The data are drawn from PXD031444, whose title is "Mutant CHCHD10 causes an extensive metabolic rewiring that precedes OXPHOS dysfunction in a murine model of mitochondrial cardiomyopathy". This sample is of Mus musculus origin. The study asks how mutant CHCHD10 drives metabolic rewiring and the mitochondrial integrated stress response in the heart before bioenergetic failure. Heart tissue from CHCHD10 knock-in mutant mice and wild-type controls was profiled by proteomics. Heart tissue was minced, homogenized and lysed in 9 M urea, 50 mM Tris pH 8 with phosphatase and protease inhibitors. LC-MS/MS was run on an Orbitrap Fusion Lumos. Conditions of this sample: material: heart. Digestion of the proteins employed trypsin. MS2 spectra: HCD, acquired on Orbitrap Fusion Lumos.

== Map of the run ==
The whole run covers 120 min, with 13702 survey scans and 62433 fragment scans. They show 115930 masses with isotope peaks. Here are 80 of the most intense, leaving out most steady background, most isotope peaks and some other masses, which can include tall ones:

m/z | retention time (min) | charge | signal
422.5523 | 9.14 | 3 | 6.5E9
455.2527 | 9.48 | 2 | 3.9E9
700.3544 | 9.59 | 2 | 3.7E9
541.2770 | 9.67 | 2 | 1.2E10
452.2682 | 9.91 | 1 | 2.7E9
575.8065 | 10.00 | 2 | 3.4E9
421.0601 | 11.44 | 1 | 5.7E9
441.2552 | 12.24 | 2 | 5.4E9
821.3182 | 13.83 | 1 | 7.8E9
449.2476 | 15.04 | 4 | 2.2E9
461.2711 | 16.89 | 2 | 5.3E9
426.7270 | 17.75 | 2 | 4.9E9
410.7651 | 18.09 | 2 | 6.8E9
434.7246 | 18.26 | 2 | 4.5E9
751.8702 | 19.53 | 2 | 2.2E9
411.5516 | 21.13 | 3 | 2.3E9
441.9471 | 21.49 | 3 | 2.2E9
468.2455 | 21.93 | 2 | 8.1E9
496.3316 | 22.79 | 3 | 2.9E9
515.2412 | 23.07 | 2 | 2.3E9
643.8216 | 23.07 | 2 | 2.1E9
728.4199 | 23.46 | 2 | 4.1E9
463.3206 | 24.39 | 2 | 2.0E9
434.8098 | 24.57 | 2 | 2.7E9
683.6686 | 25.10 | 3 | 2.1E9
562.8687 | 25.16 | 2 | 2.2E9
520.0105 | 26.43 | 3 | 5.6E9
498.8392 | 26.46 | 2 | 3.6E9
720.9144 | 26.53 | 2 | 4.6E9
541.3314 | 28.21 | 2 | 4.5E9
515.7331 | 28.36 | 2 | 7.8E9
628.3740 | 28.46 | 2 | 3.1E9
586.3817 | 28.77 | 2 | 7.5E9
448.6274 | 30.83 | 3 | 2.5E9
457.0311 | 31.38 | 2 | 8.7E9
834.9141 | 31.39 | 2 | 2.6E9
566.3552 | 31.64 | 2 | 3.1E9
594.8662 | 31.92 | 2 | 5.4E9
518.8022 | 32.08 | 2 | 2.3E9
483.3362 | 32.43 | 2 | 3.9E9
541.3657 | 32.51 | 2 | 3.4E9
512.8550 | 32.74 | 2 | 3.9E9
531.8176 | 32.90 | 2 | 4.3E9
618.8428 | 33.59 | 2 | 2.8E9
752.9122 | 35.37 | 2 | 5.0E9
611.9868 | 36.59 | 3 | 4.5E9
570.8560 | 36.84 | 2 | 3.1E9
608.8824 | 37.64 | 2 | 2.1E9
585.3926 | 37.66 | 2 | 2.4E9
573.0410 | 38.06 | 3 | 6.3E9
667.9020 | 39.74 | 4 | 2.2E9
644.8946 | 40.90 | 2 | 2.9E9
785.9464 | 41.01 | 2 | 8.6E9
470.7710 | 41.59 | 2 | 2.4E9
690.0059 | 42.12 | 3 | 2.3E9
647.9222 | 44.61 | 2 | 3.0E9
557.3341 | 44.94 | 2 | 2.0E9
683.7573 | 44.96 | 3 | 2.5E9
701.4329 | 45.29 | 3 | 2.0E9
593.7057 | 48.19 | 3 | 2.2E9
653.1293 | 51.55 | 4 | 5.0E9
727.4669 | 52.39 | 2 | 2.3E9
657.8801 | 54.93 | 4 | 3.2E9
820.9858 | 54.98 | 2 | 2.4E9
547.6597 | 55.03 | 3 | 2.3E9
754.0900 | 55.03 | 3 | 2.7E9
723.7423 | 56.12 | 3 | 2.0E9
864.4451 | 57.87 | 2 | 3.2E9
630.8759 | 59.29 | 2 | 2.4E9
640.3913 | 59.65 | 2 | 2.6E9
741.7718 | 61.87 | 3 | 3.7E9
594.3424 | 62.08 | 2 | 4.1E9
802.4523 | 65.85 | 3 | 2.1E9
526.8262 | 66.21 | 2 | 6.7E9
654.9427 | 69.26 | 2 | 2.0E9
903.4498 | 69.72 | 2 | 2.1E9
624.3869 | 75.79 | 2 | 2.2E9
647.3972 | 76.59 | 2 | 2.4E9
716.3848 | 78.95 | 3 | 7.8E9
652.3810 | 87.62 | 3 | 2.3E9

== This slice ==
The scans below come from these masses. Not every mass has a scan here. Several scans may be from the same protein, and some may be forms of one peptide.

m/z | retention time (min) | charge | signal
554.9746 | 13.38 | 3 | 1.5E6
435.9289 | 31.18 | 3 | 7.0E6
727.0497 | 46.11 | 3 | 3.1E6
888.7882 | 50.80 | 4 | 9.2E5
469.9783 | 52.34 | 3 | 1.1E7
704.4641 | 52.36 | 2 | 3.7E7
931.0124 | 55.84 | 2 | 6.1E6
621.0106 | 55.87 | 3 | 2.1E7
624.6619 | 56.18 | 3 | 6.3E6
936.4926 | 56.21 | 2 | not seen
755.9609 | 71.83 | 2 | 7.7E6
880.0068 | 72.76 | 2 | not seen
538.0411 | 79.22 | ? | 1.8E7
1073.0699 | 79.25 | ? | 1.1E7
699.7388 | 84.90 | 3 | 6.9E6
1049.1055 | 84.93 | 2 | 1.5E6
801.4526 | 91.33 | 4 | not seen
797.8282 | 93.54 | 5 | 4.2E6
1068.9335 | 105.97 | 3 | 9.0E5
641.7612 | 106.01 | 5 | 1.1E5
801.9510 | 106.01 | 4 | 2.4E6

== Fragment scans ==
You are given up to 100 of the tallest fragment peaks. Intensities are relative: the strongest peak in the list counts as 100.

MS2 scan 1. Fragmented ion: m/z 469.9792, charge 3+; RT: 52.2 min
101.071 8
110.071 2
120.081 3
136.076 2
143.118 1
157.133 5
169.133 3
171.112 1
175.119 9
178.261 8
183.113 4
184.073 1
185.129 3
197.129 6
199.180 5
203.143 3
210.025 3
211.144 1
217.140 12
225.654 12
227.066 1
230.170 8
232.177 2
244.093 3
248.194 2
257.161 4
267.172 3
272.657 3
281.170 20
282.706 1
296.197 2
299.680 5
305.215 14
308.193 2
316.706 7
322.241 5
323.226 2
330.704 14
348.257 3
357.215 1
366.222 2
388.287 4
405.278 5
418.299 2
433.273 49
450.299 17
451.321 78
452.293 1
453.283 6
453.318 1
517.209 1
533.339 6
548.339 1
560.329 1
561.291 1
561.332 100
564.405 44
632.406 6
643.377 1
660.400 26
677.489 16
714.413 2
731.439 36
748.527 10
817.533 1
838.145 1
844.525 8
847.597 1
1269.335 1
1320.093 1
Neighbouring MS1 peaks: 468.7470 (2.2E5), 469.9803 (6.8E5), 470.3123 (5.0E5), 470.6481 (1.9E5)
Call: [TMTpro]-QQVALLK[TMTpro]
How sure: 99%
Competing matches: n/a
From: Aminoacyl tRNA synthase complex-interacting multifunctional protein 1 (Aimp1, P31230)
Fragment assignments:
- immonium Q, 101.071
- internal VA-CO, 143.118
- internal AL-CO, 157.133
- internal VA, 171.112
- internal AL, 185.129
- y2 2+, 282.706
- cleaved tag, 305.215
- a1, 405.278
- b1, 433.273
- y1, 451.321
- a2, 533.339
- b2, 561.332
- y2, 564.405
- a3, 632.406
- b3-NH3, 643.377
- b3, 660.400
- y3, 677.489
- b4-NH3, 714.413
- b4, 731.439
- y4, 748.527
- b5, 844.525
- y5, 847.597

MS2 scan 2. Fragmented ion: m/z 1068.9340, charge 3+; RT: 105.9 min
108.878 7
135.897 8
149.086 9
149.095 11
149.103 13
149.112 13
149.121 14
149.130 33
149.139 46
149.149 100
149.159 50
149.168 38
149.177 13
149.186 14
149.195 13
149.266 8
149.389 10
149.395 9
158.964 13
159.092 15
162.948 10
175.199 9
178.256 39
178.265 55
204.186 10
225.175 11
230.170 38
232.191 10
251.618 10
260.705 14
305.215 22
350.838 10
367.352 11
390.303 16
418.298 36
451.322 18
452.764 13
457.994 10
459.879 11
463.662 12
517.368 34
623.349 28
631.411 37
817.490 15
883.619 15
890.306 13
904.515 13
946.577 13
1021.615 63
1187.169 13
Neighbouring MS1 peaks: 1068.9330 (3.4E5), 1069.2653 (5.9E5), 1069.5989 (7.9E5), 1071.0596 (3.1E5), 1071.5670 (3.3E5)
Call: [TMTpro]-LVNWSC[Carbamidomethyl]TLNSAISDIEVDK[TMTpro]K[TMTpro]
How sure: 90%
Competing matches: n/a
From: Valine--tRNA ligase (Vars1, Q9Z1Q9)
Fragment assignments:
- immonium W, 159.092
- cleaved tag, 305.215
- a1, 390.303
- b1, 418.298
- y1, 451.322
- b2, 517.368
- b3, 631.411
- b4, 817.490
- y2, 883.619
- b5, 904.515

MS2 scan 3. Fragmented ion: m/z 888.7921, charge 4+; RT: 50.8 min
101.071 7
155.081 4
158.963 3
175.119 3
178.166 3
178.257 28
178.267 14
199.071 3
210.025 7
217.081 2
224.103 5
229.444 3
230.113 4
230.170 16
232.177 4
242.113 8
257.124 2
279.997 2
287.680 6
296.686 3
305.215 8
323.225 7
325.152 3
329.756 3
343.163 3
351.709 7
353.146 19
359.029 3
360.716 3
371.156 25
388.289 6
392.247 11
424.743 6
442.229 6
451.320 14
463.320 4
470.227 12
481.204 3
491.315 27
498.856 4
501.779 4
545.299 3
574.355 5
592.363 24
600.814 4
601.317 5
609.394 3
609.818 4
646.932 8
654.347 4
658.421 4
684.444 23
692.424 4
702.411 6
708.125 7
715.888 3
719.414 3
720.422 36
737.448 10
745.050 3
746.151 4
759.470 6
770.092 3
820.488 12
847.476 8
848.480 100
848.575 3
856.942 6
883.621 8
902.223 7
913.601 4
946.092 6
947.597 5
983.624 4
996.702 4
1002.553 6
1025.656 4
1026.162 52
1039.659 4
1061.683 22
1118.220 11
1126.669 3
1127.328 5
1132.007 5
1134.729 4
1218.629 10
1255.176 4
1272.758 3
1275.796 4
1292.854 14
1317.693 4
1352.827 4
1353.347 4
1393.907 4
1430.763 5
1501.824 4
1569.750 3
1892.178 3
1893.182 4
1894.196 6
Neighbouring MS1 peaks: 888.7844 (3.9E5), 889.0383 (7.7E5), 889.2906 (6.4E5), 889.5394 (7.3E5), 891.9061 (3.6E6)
Call: [TMTpro]-SVTQQPGSEVIAPQK[TMTpro]TPAQLK[TMTpro]K[TMTpro]
How sure: 99%
Competing matches: n/a
From: Valine--tRNA ligase (Vars1, Q9Z1Q9)
Fragment assignments:
- immonium Q, 101.071
- internal PG, 155.081
- internal SE-H2O, 199.071
- internal SE, 217.081
- internal PGS-H2O, 224.103
- internal TQ, 230.113
- internal PGS, 242.113
- internal QQ, 257.124
- cleaved tag, 305.215
- internal PGSE, 371.156
- b1, 392.247
- y1, 451.320
- a2, 463.320
- internal PGSEV, 470.227
- b2, 491.315
- y3 2+, 498.856
- b3-H2O, 574.355
- b3, 592.363
- y6 2+, 646.932
- internal PQK[TMTpro], 658.421
- y10 3+, 684.444
- a4, 692.424
- b4-H2O, 702.411
- y11 3+, 708.125
- b4, 720.422
- internal PQK[TMTpro]T, 759.470
- a5, 820.488
- b5, 848.480
- y2, 883.621
- y17 3+, 902.223
- y8 2+, 913.601
- y3, 996.702
- b7, 1002.553
- y10 2+, 1026.162
- y11 2+, 1061.683
- y12 2+, 1118.220
- b9, 1218.629
- y15 2+, 1275.796
- y6, 1292.854
- b10, 1317.693
- y17 2+, 1352.827
- y7, 1393.907
- b12, 1501.824

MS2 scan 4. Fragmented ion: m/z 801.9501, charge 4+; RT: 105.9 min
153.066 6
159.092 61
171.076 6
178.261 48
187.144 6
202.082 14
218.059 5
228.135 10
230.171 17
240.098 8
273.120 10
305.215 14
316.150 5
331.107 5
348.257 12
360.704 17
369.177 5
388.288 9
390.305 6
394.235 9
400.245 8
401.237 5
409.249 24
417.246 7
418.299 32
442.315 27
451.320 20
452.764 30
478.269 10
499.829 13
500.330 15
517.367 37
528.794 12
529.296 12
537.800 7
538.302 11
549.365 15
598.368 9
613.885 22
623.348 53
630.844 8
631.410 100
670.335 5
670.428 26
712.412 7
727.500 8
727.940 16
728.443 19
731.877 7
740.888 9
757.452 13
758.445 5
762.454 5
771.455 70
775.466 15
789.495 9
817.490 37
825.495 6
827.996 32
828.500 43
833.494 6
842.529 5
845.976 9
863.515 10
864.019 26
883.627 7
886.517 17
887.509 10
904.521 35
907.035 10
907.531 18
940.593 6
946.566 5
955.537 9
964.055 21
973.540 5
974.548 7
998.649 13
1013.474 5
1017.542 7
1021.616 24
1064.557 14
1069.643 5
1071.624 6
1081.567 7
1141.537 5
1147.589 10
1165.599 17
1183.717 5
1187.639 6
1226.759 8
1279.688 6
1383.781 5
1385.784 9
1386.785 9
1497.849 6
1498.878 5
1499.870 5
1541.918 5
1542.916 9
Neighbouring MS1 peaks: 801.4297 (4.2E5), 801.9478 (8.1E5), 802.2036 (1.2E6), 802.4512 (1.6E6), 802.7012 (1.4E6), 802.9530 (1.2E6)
The same neutral mass as scan 2, in a different charge state and at about the same time. The peaks in common include that scan's b1, b2, b3, b4, b5, y1 and y2.
Call: [TMTpro]-LVNWSC[Carbamidomethyl]TLNSAISDIEVDK[TMTpro]K[TMTpro]
How sure: 99%
Competing matches: n/a
From: Valine--tRNA ligase (Vars1, Q9Z1Q9)
Fragment assignments:
- immonium W, 159.092
- internal NS, 202.082
- internal LN, 228.135
- internal NSA, 273.120
- cleaved tag, 305.215
- internal ISD, 316.150
- a1, 390.305
- b1, 418.299
- y2 2+, 442.315
- y1, 451.320
- y3 2+, 499.829
- y3 2+ isotope, 500.330
- b2, 517.367
- y4 2+, 549.365
- y5 2+, 613.885
- b3, 631.410
- y6 2+, 670.428
- y7 2+, 727.940
- y7 2+ isotope, 728.443
- y8-H2O 2+, 762.454
- y8 2+, 771.455
- a4, 789.495
- b4, 817.490
- y9 2+, 827.996
- y9 2+ isotope, 828.500
- y10 2+, 863.515
- y2, 883.627
- b5-H2O, 886.517
- b5, 904.521
- y11 2+, 907.035
- y11 2+ isotope, 907.531
- y12-NH3 2+, 955.537
- y12 2+, 964.055
- y3, 998.649
- b6, 1064.557
- b7-H2O, 1147.589
- b7, 1165.599
- y5, 1226.759
- y8, 1541.918
- y8 isotope, 1542.916

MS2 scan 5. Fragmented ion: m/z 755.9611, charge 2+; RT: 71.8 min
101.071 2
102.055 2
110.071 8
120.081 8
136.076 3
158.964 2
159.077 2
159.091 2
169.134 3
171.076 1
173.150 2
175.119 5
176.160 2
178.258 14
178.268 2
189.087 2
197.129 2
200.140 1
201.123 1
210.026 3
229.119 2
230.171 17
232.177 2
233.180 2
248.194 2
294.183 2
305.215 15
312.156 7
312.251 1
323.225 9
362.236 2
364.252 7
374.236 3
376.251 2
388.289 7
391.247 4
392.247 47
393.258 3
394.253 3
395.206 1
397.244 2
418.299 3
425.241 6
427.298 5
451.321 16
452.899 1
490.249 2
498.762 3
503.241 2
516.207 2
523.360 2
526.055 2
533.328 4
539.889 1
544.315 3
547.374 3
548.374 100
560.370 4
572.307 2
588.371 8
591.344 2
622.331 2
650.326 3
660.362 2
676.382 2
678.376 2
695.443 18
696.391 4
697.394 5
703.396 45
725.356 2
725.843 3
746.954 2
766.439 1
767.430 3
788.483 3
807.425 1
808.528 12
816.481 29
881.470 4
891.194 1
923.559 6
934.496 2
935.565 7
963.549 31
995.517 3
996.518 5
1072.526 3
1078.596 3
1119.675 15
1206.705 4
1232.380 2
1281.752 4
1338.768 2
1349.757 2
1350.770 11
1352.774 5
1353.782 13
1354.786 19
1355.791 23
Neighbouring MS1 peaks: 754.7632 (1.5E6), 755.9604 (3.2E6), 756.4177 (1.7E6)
Call: [TMTpro]-SPVDLFPK[TMTpro]
How sure: 99%
Competing matches: n/a
From: tRNA methyltransferase 10 homolog C (Trmt10c, Q3UFY8)
Fragment assignments:
- immonium F, 120.081
- internal PV-CO, 169.134
- internal PV, 197.129
- internal DL-CO, 201.123
- internal DL, 229.119
- cleaved tag, 305.215
- internal PVD, 312.156
- a1, 364.252
- b1, 392.247
- internal PVDL, 425.241
- y1, 451.321
- y2, 548.374
- a3, 560.370
- internal PVDLF, 572.307
- b3, 588.371
- y3, 695.443
- b4, 703.396
- precursor-H2O 2+, 746.954
- a5, 788.483
- y4, 808.528
- b5, 816.481
- y5, 923.559
- b6, 963.549
- y7, 1119.675

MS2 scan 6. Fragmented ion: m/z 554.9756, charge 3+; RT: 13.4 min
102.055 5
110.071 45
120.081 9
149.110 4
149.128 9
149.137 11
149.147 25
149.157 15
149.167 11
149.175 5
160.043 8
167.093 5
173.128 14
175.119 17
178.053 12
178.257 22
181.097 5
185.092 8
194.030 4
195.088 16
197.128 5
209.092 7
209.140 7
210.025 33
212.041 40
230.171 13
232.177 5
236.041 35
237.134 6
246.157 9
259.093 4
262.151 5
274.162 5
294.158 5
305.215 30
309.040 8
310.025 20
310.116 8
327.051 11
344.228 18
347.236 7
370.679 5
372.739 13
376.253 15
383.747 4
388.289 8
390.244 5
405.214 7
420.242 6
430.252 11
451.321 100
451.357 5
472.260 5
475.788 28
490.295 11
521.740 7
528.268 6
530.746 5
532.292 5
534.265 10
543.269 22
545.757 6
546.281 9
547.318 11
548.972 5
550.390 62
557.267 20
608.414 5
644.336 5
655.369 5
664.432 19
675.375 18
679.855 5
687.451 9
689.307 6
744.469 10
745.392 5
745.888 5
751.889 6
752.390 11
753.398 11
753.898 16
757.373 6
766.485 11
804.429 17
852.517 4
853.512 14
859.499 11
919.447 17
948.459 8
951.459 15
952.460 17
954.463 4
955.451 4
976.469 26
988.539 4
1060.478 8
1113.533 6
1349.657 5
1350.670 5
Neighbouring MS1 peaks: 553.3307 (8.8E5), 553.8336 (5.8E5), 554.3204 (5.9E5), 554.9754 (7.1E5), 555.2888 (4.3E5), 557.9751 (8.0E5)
Call: [TMTpro]-ANGQEN[Deamidated]GHVK[TMTpro]
How sure: 99%
Competing matches: n/a
From: Myristoylated alanine-rich C-kinase substrate (Marcks, P26645)
Fragment assignments:
- immonium E, 102.055
- immonium H, 110.071
- internal GHV, 294.158
- cleaved tag, 305.215
- internal N[Deamidated]GH, 310.116
- y3 2+, 344.228
- y4 2+, 372.739
- b1, 376.253
- y5 2+, 430.252
- y1, 451.321
- b2, 490.295
- b3, 547.318
- precursor-H2O 3+, 548.972
- y2, 550.390
- b8 2+, 557.267
- y9 2+, 644.336
- b4, 675.375
- y3, 687.451
- y4, 744.469
- y5, 859.499
- b6, 919.447
- b7, 976.469
- y6, 988.539
- b8, 1113.533

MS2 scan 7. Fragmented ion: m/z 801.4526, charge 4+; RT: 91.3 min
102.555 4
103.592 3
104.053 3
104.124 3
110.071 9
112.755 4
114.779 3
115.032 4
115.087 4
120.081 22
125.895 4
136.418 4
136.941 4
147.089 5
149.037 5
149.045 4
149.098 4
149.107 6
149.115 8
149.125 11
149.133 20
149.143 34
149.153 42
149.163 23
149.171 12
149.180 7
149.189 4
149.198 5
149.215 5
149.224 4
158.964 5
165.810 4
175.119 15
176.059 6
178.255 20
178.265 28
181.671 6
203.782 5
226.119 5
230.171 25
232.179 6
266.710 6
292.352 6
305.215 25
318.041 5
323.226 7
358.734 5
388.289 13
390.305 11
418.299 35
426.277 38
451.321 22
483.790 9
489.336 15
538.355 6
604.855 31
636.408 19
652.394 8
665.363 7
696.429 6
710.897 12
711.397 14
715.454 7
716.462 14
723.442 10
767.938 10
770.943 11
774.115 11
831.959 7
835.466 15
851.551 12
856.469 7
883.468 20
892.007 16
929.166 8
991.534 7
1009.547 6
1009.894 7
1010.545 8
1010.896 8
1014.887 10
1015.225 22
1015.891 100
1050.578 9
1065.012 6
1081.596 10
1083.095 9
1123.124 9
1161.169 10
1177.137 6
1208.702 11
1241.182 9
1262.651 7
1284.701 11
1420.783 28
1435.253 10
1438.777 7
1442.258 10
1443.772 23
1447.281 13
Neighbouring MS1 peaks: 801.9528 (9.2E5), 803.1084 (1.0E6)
Call: [TMTpro]-IAFSC[Carbamidomethyl]PQK[TMTpro]ELPDLEDLMK[TMTpro]R
How sure: 99%
Competing matches: n/a
From: Glyoxalase domain-containing protein 4 (Glod4, Q9CPV4)
Fragment assignments:
- immonium M, 104.053
- immonium F, 120.081
- y1, 175.119
- cleaved tag, 305.215
- a1, 390.305
- b1, 418.299
- y4 2+, 426.277
- y5 2+, 483.790
- b2, 489.336
- y7 2+, 604.855
- b3, 636.408
- y9 2+, 710.897
- y9 2+ isotope, 711.397
- b4, 723.442
- b8 2+, 770.943
- y14 3+, 774.115
- y11 2+, 831.959
- b9 2+, 835.466
- y4, 851.551
- y16 3+, 856.469
- b5, 883.468
- b10 2+, 892.007
- y18 3+, 929.166
- y7, 1208.702
- y9, 1420.783

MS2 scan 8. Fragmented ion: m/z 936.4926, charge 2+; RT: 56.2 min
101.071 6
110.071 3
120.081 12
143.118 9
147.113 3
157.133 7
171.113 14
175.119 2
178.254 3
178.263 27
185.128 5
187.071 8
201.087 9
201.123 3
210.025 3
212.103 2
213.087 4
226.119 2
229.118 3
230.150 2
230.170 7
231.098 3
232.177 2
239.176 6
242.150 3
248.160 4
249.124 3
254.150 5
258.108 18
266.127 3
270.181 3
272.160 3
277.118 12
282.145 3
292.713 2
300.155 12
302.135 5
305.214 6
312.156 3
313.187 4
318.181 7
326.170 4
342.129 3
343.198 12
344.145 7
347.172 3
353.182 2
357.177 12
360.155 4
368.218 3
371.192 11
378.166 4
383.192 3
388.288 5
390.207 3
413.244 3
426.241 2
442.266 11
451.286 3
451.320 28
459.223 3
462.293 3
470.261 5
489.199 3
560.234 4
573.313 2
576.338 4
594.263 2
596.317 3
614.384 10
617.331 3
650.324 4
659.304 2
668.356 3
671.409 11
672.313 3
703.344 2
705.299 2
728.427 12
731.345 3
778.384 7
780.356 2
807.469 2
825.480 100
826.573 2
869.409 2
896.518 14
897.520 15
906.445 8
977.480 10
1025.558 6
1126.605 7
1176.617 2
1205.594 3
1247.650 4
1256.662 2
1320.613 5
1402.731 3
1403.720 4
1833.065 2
Call: VAEGIFETEAPGGYK[TMTpro]
How sure: 99%
Competing matches: n/a
From: Glyoxalase domain-containing protein 4 (Glod4, Q9CPV4)
Fragment assignments:
- immonium F, 120.081
- a2, 143.118
- b2, 171.113
- internal EG, 187.071
- internal AE, 201.087
- internal PGG, 212.103
- internal ET-H2O, 213.087
- internal APG, 226.119
- internal ET, 231.098
- internal FE-CO, 249.124
- internal AEG, 258.108
- a3, 272.160
- internal FE, 277.118
- b3-H2O, 282.145
- b3, 300.155
- internal TEA, 302.135
- cleaved tag, 305.214
- internal GIF, 318.181
- b4, 357.177
- internal FET-H2O, 360.155
- internal AEGI, 371.192
- internal FET, 378.166
- a5, 442.266
- y1, 451.320
- b5, 470.261
- y2, 614.384
- b6, 617.331
- y3, 671.409
- y4, 728.427
- y5, 825.480
- y6, 896.518
- y6 isotope, 897.520
- y7, 1025.558
- y8, 1126.605
- y10, 1402.731

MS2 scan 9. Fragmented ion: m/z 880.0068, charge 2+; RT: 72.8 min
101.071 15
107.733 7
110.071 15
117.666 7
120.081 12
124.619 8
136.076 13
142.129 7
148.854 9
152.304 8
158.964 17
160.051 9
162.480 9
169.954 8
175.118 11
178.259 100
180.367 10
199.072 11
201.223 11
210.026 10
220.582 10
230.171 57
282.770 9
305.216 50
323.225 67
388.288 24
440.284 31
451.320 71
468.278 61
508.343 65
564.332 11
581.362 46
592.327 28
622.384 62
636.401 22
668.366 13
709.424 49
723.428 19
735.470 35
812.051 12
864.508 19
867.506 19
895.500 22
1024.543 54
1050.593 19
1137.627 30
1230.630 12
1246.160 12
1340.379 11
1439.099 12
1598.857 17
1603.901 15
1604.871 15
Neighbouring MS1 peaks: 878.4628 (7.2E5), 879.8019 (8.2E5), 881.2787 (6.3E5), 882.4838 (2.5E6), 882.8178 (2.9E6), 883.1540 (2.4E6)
Call: [TMTpro]-YLQWEIGNK[TMTpro]
How sure: 98%
Competing matches: n/a
From: tRNA methyltransferase 10 homolog C (Trmt10c, Q3UFY8)
Fragment assignments:
- immonium Q, 101.071
- immonium Y, 136.076
- cleaved tag, 305.216
- a1, 440.284
- y1, 451.320
- b1, 468.278
- b2, 581.362
- y3, 622.384
- b3, 709.424
- y4, 735.470
- y5, 864.508
- a4, 867.506
- b4, 895.500
- b5, 1024.543
- y6, 1050.593
- b6, 1137.627

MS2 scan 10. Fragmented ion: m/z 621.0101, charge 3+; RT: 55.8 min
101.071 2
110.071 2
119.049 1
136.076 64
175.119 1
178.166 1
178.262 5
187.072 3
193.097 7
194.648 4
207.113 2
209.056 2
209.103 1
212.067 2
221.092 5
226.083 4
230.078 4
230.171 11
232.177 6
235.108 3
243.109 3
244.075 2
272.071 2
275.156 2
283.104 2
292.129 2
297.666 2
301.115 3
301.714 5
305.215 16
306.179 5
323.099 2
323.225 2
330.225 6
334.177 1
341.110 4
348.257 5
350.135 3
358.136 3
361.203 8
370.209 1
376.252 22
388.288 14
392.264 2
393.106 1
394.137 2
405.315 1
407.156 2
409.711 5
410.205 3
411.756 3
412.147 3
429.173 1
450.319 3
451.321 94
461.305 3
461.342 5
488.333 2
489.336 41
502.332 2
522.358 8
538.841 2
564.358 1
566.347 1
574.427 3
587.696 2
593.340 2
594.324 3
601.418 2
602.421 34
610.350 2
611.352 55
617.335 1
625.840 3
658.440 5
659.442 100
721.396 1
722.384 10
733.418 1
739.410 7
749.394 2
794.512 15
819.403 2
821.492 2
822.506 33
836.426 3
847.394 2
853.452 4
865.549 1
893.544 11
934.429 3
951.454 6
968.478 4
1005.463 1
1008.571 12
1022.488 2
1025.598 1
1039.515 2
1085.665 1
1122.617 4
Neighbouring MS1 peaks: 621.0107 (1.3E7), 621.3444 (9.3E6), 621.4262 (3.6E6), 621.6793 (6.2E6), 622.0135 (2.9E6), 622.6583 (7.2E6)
Call: [TMTpro]-ALLGYADNQC[Carbamidomethyl]K[TMTpro]
How sure: 99%
Competing matches: n/a
From: Glyoxalase domain-containing protein 4 (Glod4, Q9CPV4)
Fragment assignments:
- immonium Q, 101.071
- immonium Y, 136.076
- internal AD, 187.072
- internal GY-CO, 193.097
- internal YA-CO, 207.113
- internal GY, 221.092
- internal DN, 230.078
- internal YA, 235.108
- internal NQ, 243.109
- internal GYA, 292.129
- y2-NH3 2+, 297.666
- internal ADN, 301.115
- cleaved tag, 305.215
- y2 2+, 306.179
- internal LGY, 334.177
- a1, 348.257
- internal YAD, 350.135
- internal DNQ, 358.136
- y3 2+, 370.209
- b1, 376.252
- internal GYAD, 407.156
- internal ADNQ, 429.173
- y1, 451.321
- a2, 461.342
- b2, 489.336
- a3, 574.427
- y2-H2O, 593.340
- y2-NH3, 594.324
- b3, 602.421
- y2, 611.352
- b4, 659.442
- y3-H2O, 721.396
- y3-NH3, 722.384
- y3, 739.410
- a5, 794.512
- b5, 822.506
- y4-NH3, 836.426
- y4, 853.452
- a6, 865.549
- b6, 893.544
- y5-NH3, 951.454
- y5, 968.478
- b7, 1008.571
- y6-NH3, 1022.488
- y6, 1039.515
- b8, 1122.617

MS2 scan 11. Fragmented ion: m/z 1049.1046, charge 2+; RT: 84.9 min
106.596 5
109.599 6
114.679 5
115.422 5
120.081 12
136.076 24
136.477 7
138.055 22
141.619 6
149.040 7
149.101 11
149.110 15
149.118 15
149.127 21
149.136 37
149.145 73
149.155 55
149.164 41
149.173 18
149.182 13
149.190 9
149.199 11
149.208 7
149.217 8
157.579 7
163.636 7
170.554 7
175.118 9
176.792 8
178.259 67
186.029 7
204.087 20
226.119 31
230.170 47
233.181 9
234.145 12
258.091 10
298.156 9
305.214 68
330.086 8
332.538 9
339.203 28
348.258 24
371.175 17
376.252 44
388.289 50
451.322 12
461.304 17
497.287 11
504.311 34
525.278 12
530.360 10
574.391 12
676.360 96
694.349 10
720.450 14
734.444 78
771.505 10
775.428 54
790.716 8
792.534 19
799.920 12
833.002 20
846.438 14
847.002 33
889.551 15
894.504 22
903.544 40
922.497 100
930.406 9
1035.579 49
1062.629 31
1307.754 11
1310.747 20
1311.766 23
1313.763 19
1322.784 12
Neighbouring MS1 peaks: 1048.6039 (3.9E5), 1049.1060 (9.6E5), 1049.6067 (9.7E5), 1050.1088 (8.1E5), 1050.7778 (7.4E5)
Call: [TMTpro]-AQGDVFIK[TMTpro]PQLWS
How sure: 99%
Competing matches: n/a
From: C-reactive protein (Crp, P14847)
Fragment assignments:
- immonium F, 120.081
- cleaved tag, 305.214
- internal PQL, 339.203
- a1, 348.258
- b1, 376.252
- b2, 504.311
- b4, 676.360
- b8 2+, 734.444
- internal IK[TMTpro]PQ, 771.505
- b5, 775.428
- internal VFIK[TMTpro], 792.534
- b10 2+, 847.002
- a6, 894.504
- b11 2+, 903.544
- b6, 922.497
- b7, 1035.579
- y6, 1062.629
- y8, 1322.784

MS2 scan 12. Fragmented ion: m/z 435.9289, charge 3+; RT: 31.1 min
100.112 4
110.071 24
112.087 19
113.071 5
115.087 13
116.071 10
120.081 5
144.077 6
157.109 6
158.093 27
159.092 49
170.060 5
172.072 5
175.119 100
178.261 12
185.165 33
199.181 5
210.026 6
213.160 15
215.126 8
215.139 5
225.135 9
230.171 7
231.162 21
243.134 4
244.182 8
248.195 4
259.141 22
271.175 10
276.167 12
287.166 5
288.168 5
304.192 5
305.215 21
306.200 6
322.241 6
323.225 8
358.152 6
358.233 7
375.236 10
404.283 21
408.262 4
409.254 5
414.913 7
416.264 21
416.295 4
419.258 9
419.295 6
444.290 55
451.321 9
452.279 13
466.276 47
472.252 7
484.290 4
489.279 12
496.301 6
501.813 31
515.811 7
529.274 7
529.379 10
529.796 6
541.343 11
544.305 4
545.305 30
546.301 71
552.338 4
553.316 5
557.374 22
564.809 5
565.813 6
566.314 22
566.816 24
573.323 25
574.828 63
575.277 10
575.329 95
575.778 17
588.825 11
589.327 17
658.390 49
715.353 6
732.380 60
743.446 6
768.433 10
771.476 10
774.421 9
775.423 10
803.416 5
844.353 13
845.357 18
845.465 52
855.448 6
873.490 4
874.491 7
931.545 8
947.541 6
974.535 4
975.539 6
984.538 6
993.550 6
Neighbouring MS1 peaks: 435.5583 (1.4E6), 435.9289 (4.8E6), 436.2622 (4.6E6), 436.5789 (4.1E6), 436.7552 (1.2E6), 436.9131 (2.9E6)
Call: [TMTpro]-RIWGNVTR
How sure: 99%
Competing matches: n/a
From: Valine--tRNA ligase (Vars1, Q9Z1Q9)
Fragment assignments:
- immonium R-NH3, 112.087
- y1-H2O, 157.109
- y1-NH3, 158.093
- immonium W, 159.092
- y1, 175.119
- b1 2+, 231.162
- y2-NH3, 259.141
- y2, 276.167
- cleaved tag, 305.215
- internal WGN, 358.152
- y3, 375.236
- b4 2+, 409.254
- b5 2+, 466.276
- y4-NH3, 472.252
- y4, 489.279
- b6 2+, 515.811
- y5-NH3, 529.274
- y5, 546.301
- b2-NH3, 557.374
- y6-NH3, 715.353
- y6, 732.380
- y7, 845.465
- b5, 931.545

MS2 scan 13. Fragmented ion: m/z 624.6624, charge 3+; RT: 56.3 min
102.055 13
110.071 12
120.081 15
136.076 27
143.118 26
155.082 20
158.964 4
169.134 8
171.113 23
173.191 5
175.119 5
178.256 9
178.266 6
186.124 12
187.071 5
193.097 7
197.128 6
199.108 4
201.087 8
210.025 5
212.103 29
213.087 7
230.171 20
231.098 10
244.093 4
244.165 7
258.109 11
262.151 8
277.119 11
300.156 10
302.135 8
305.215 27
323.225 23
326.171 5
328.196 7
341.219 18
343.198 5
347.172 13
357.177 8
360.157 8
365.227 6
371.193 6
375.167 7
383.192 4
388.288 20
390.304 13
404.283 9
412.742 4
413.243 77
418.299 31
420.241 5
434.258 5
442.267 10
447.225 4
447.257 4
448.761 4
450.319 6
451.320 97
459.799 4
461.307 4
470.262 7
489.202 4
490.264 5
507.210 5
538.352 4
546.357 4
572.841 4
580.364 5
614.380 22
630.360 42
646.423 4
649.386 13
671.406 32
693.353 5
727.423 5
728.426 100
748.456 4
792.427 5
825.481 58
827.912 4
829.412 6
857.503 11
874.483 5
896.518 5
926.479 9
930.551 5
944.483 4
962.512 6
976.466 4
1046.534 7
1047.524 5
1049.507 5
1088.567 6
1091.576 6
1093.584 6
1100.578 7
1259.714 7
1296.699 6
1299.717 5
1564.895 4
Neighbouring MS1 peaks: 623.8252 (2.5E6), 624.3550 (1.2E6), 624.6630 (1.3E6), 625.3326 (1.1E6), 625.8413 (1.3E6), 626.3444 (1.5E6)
Same neutral mass as scan 8, at another charge and at about the same time. Recurring here: scan 8's b4, b5, y1, y2, y3, y4, y5 and y6.
Call: VAEGIFETEAPGGYK[TMTpro]
How sure: 99%
Competing matches: n/a
From: Glyoxalase domain-containing protein 4 (Glod4, Q9CPV4)
Fragment assignments:
- immonium E, 102.055
- immonium F, 120.081
- immonium Y, 136.076
- a2, 143.118
- internal PG, 155.082
- b2, 171.113
- internal EG, 187.071
- internal AE, 201.087
- internal PGG, 212.103
- internal ET-H2O, 213.087
- internal ET, 231.098
- internal AEG, 258.109
- internal FE, 277.119
- b3, 300.156
- internal TEA, 302.135
- cleaved tag, 305.215
- b4, 357.177
- internal AEGI, 371.193
- internal PGGY, 375.167
- y5 2+, 413.243
- a5, 442.267
- internal EGIF, 447.225
- y6 2+, 448.761
- y1, 451.320
- b5, 470.262
- internal FETE, 507.210
- y2, 614.380
- y3, 671.406
- y10-NH3 2+, 693.353
- y4, 728.426
- y5, 825.481
- b8-H2O, 829.412
- y6, 896.518
- b9, 976.466

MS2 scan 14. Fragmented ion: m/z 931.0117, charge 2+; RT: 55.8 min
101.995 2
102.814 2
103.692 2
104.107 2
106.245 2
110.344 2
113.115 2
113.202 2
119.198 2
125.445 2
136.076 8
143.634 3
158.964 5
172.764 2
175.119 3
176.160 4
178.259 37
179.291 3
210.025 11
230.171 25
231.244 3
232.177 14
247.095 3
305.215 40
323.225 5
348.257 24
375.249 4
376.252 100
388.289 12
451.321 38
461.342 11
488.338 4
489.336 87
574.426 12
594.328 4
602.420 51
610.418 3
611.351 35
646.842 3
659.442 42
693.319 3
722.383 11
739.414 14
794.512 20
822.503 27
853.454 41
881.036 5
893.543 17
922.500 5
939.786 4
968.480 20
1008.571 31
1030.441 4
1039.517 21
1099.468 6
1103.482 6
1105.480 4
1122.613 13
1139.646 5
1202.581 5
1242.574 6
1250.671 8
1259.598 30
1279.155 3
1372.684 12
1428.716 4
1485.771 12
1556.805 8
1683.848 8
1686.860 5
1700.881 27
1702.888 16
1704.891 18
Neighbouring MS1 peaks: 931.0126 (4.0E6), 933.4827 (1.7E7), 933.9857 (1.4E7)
The same neutral mass as scan 10, in a different charge state and at about the same time. The peaks in common include scan 10's b7, b8, y1, y2, y3, y4, y5 and y6.
Call: [TMTpro]-ALLGYADNQC[Carbamidomethyl]K[TMTpro]
How sure: 99%
Competing matches: n/a
From: Glyoxalase domain-containing protein 4 (Glod4, Q9CPV4)
Fragment assignments:
- immonium Y, 136.076
- cleaved tag, 305.215
- a1, 348.257
- b1, 376.252
- y1, 451.321
- a2, 461.342
- b2, 489.336
- a3, 574.426
- y2-NH3, 594.328
- b3, 602.420
- y2, 611.351
- b4, 659.442
- y3-NH3, 722.383
- y3, 739.414
- a5, 794.512
- b5, 822.503
- y4, 853.454
- b6, 893.543
- precursor-NH3 2+, 922.500
- y5, 968.480
- b7, 1008.571
- y6, 1039.517
- b8, 1122.613
- y7, 1202.581
- y8-NH3, 1242.574
- b9, 1250.671
- y8, 1259.598
- y9, 1372.684
- y10, 1485.771

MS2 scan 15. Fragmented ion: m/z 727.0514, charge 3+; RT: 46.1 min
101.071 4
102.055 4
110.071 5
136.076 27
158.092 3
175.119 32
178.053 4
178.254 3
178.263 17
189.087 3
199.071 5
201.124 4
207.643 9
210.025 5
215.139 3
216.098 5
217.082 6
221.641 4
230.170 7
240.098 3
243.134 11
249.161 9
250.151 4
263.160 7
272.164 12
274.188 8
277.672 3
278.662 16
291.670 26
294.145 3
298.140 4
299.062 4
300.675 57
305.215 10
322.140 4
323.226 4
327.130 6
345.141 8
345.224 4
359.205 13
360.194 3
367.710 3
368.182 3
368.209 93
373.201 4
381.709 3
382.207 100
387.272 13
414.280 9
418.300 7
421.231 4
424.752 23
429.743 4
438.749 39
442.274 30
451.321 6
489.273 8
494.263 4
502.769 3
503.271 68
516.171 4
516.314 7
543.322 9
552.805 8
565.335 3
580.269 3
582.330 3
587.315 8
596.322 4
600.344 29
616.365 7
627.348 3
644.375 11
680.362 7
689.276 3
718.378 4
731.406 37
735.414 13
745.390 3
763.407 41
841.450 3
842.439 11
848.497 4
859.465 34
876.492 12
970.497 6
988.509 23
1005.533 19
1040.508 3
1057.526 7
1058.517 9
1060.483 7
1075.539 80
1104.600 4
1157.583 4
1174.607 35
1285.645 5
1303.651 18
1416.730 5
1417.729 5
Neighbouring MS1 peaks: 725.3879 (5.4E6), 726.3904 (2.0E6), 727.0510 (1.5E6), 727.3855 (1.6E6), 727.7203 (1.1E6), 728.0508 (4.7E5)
Call: [TMTpro]-HTGYLEVSEQSQELVR
How sure: 99%
Competing matches: n/a
From: tRNA methyltransferase 10 homolog C (Trmt10c, Q3UFY8)
Fragment assignments:
- immonium Q, 101.071
- immonium E, 102.055
- immonium H, 110.071
- immonium Y, 136.076
- y1-NH3, 158.092
- y1, 175.119
- internal SE-CO, 189.087
- internal SE-H2O, 199.071
- internal LE-CO, 215.139
- internal QS, 216.098
- internal SE, 217.082
- b1 2+, 221.641
- internal LE, 243.134
- b2-H2O 2+, 263.160
- b2 2+, 272.164
- y2, 274.188
- b3-H2O 2+, 291.670
- b3 2+, 300.675
- cleaved tag, 305.215
- internal TGY, 322.140
- internal SEQ-H2O, 327.130
- internal SEQ, 345.141
- b4-H2O 2+, 373.201
- b4 2+, 382.207
- y3, 387.272
- a1, 414.280
- y7-H2O 2+, 421.231
- b5-H2O 2+, 429.743
- b5 2+, 438.749
- b1, 442.274
- b6-H2O 2+, 494.263
- b6 2+, 503.271
- y4, 516.314
- b2, 543.322
- b7 2+, 552.805
- b3-H2O, 582.330
- b8-H2O 2+, 587.315
- b8 2+, 596.322
- b3, 600.344
- y5-NH3, 627.348
- y5, 644.375
- y6, 731.406
- a4, 735.414
- b4-H2O, 745.390
- b4, 763.407
- y7-H2O, 841.450
- y7-NH3, 842.439
- a5, 848.497
- y7, 859.465
- b5, 876.492
- y8-H2O, 970.497
- y8, 988.509
- b6, 1005.533
- y9-H2O, 1057.526
- y9-NH3, 1058.517
- y9, 1075.539
- b7, 1104.600
- y10-NH3, 1157.583
- y10, 1174.607
- y11-H2O, 1285.645
- y11, 1303.651
- y12, 1416.730
- y12 isotope, 1417.729

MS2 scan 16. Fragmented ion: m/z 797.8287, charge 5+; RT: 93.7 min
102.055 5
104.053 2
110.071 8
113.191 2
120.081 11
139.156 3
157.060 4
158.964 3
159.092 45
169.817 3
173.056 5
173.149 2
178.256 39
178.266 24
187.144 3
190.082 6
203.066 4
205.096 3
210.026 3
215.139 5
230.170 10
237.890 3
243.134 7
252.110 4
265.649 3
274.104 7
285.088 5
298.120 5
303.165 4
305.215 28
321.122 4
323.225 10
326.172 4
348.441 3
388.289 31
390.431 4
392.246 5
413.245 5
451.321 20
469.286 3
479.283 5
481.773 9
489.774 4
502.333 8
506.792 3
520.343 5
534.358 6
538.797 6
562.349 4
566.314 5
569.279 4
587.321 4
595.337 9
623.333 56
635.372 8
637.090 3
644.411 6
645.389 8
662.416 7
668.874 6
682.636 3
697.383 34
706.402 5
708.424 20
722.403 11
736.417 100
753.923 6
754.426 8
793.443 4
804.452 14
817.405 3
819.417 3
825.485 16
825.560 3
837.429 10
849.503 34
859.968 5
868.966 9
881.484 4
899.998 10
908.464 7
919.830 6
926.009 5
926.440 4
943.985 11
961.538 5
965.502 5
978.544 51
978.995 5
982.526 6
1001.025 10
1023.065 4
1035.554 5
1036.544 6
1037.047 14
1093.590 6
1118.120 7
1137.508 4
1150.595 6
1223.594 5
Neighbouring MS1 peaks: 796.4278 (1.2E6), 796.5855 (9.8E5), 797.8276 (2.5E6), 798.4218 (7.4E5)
Call: [TMTpro]-SSSGLLEWDSK[TMTpro]SDALETLGFLNHYQM[Oxidation]K[TMTpro]
How sure: 90%
Competing matches: n/a
From: Heterogeneous nuclear ribonucleoprotein L (Hnrnpl, Q8R081)
Fragment assignments:
- immonium E, 102.055
- immonium M, 104.053
- immonium H, 110.071
- immonium F, 120.081
- immonium W, 159.092
- internal SDA, 274.104
- cleaved tag, 305.215
- b1, 392.246
- y1, 451.321
- b2, 479.283
- y2-CH4SO, 534.358
- b3, 566.314
- a4, 595.337
- b4, 623.333
- internal DSK[TMTpro], 635.372
- y3-CH4SO, 662.416
- internal K[TMTpro]SDA, 706.402
- a5, 708.424
- internal DSK[TMTpro]S, 722.403
- b5, 736.417
- y4-CH4SO, 825.485
- b6, 849.503
- b11 2+, 899.998
- b7, 978.544
- b13 2+, 1001.025
- b14 2+, 1036.544
- b14 2+ isotope, 1037.047

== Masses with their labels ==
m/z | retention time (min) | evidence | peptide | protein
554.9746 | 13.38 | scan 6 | [TMTpro]-ANGQEN[Deamidated]GHVK[TMTpro] | Marcks
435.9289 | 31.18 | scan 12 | [TMTpro]-RIWGNVTR | Vars1
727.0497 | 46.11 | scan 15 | [TMTpro]-HTGYLEVSEQSQELVR | Trmt10c
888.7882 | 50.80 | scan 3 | [TMTpro]-SVTQQPGSEVIAPQK[TMTpro]TPAQLK[TMTpro]K[TMTpro] | Vars1
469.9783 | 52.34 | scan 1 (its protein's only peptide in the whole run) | [TMTpro]-QQVALLK[TMTpro] | Aimp1 (rests on one peptide)
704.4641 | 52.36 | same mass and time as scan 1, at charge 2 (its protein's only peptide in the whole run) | [TMTpro]-QQVALLK[TMTpro] | Aimp1 (rests on one peptide)
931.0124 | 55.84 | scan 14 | [TMTpro]-ALLGYADNQC[Carbamidomethyl]K[TMTpro] | Glod4
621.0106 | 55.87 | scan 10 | [TMTpro]-ALLGYADNQC[Carbamidomethyl]K[TMTpro] | Glod4
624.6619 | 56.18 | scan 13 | VAEGIFETEAPGGYK[TMTpro] | Glod4
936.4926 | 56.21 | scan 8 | VAEGIFETEAPGGYK[TMTpro] | Glod4
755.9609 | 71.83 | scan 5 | [TMTpro]-SPVDLFPK[TMTpro] | Trmt10c
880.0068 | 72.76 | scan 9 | [TMTpro]-YLQWEIGNK[TMTpro] | Trmt10c
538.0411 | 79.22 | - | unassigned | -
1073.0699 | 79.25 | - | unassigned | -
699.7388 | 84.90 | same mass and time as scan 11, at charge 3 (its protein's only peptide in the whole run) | [TMTpro]-AQGDVFIK[TMTpro]PQLWS | Crp (rests on one peptide)
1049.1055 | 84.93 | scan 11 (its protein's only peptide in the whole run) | [TMTpro]-AQGDVFIK[TMTpro]PQLWS | Crp (rests on one peptide)
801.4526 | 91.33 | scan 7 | [TMTpro]-IAFSC[Carbamidomethyl]PQK[TMTpro]ELPDLEDLMK[TMTpro]R | Glod4
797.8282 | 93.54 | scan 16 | [TMTpro]-SSSGLLEWDSK[TMTpro]SDALETLGFLNHYQM[Oxidation]K[TMTpro] | Hnrnpl
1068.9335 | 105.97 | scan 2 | [TMTpro]-LVNWSC[Carbamidomethyl]TLNSAISDIEVDK[TMTpro]K[TMTpro] | Vars1
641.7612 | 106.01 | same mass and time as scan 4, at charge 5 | [TMTpro]-LVNWSC[Carbamidomethyl]TLNSAISDIEVDK[TMTpro]K[TMTpro] | Vars1
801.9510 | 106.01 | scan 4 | [TMTpro]-LVNWSC[Carbamidomethyl]TLNSAISDIEVDK[TMTpro]K[TMTpro] | Vars1

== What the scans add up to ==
- Scans 2, 3, 4 and 12: 3 peptides of Valine--tRNA ligase (Vars1, Q9Z1Q9). These scans cover residues 182-189, 215-236 and 473-492 of its 1263 residues.
- Scans 5, 9 and 15: 3 peptides of tRNA methyltransferase 10 homolog C (Trmt10c, Q3UFY8). These scans cover residues 272-279, 336-344 and 376-391 of its 414 residues.
- Scans 7, 8, 10, 13 and 14: 3 peptides of Glyoxalase domain-containing protein 4 (Glod4, Q9CPV4). These scans cover residues 110-124, 173-183 and 202-220 of its 298 residues.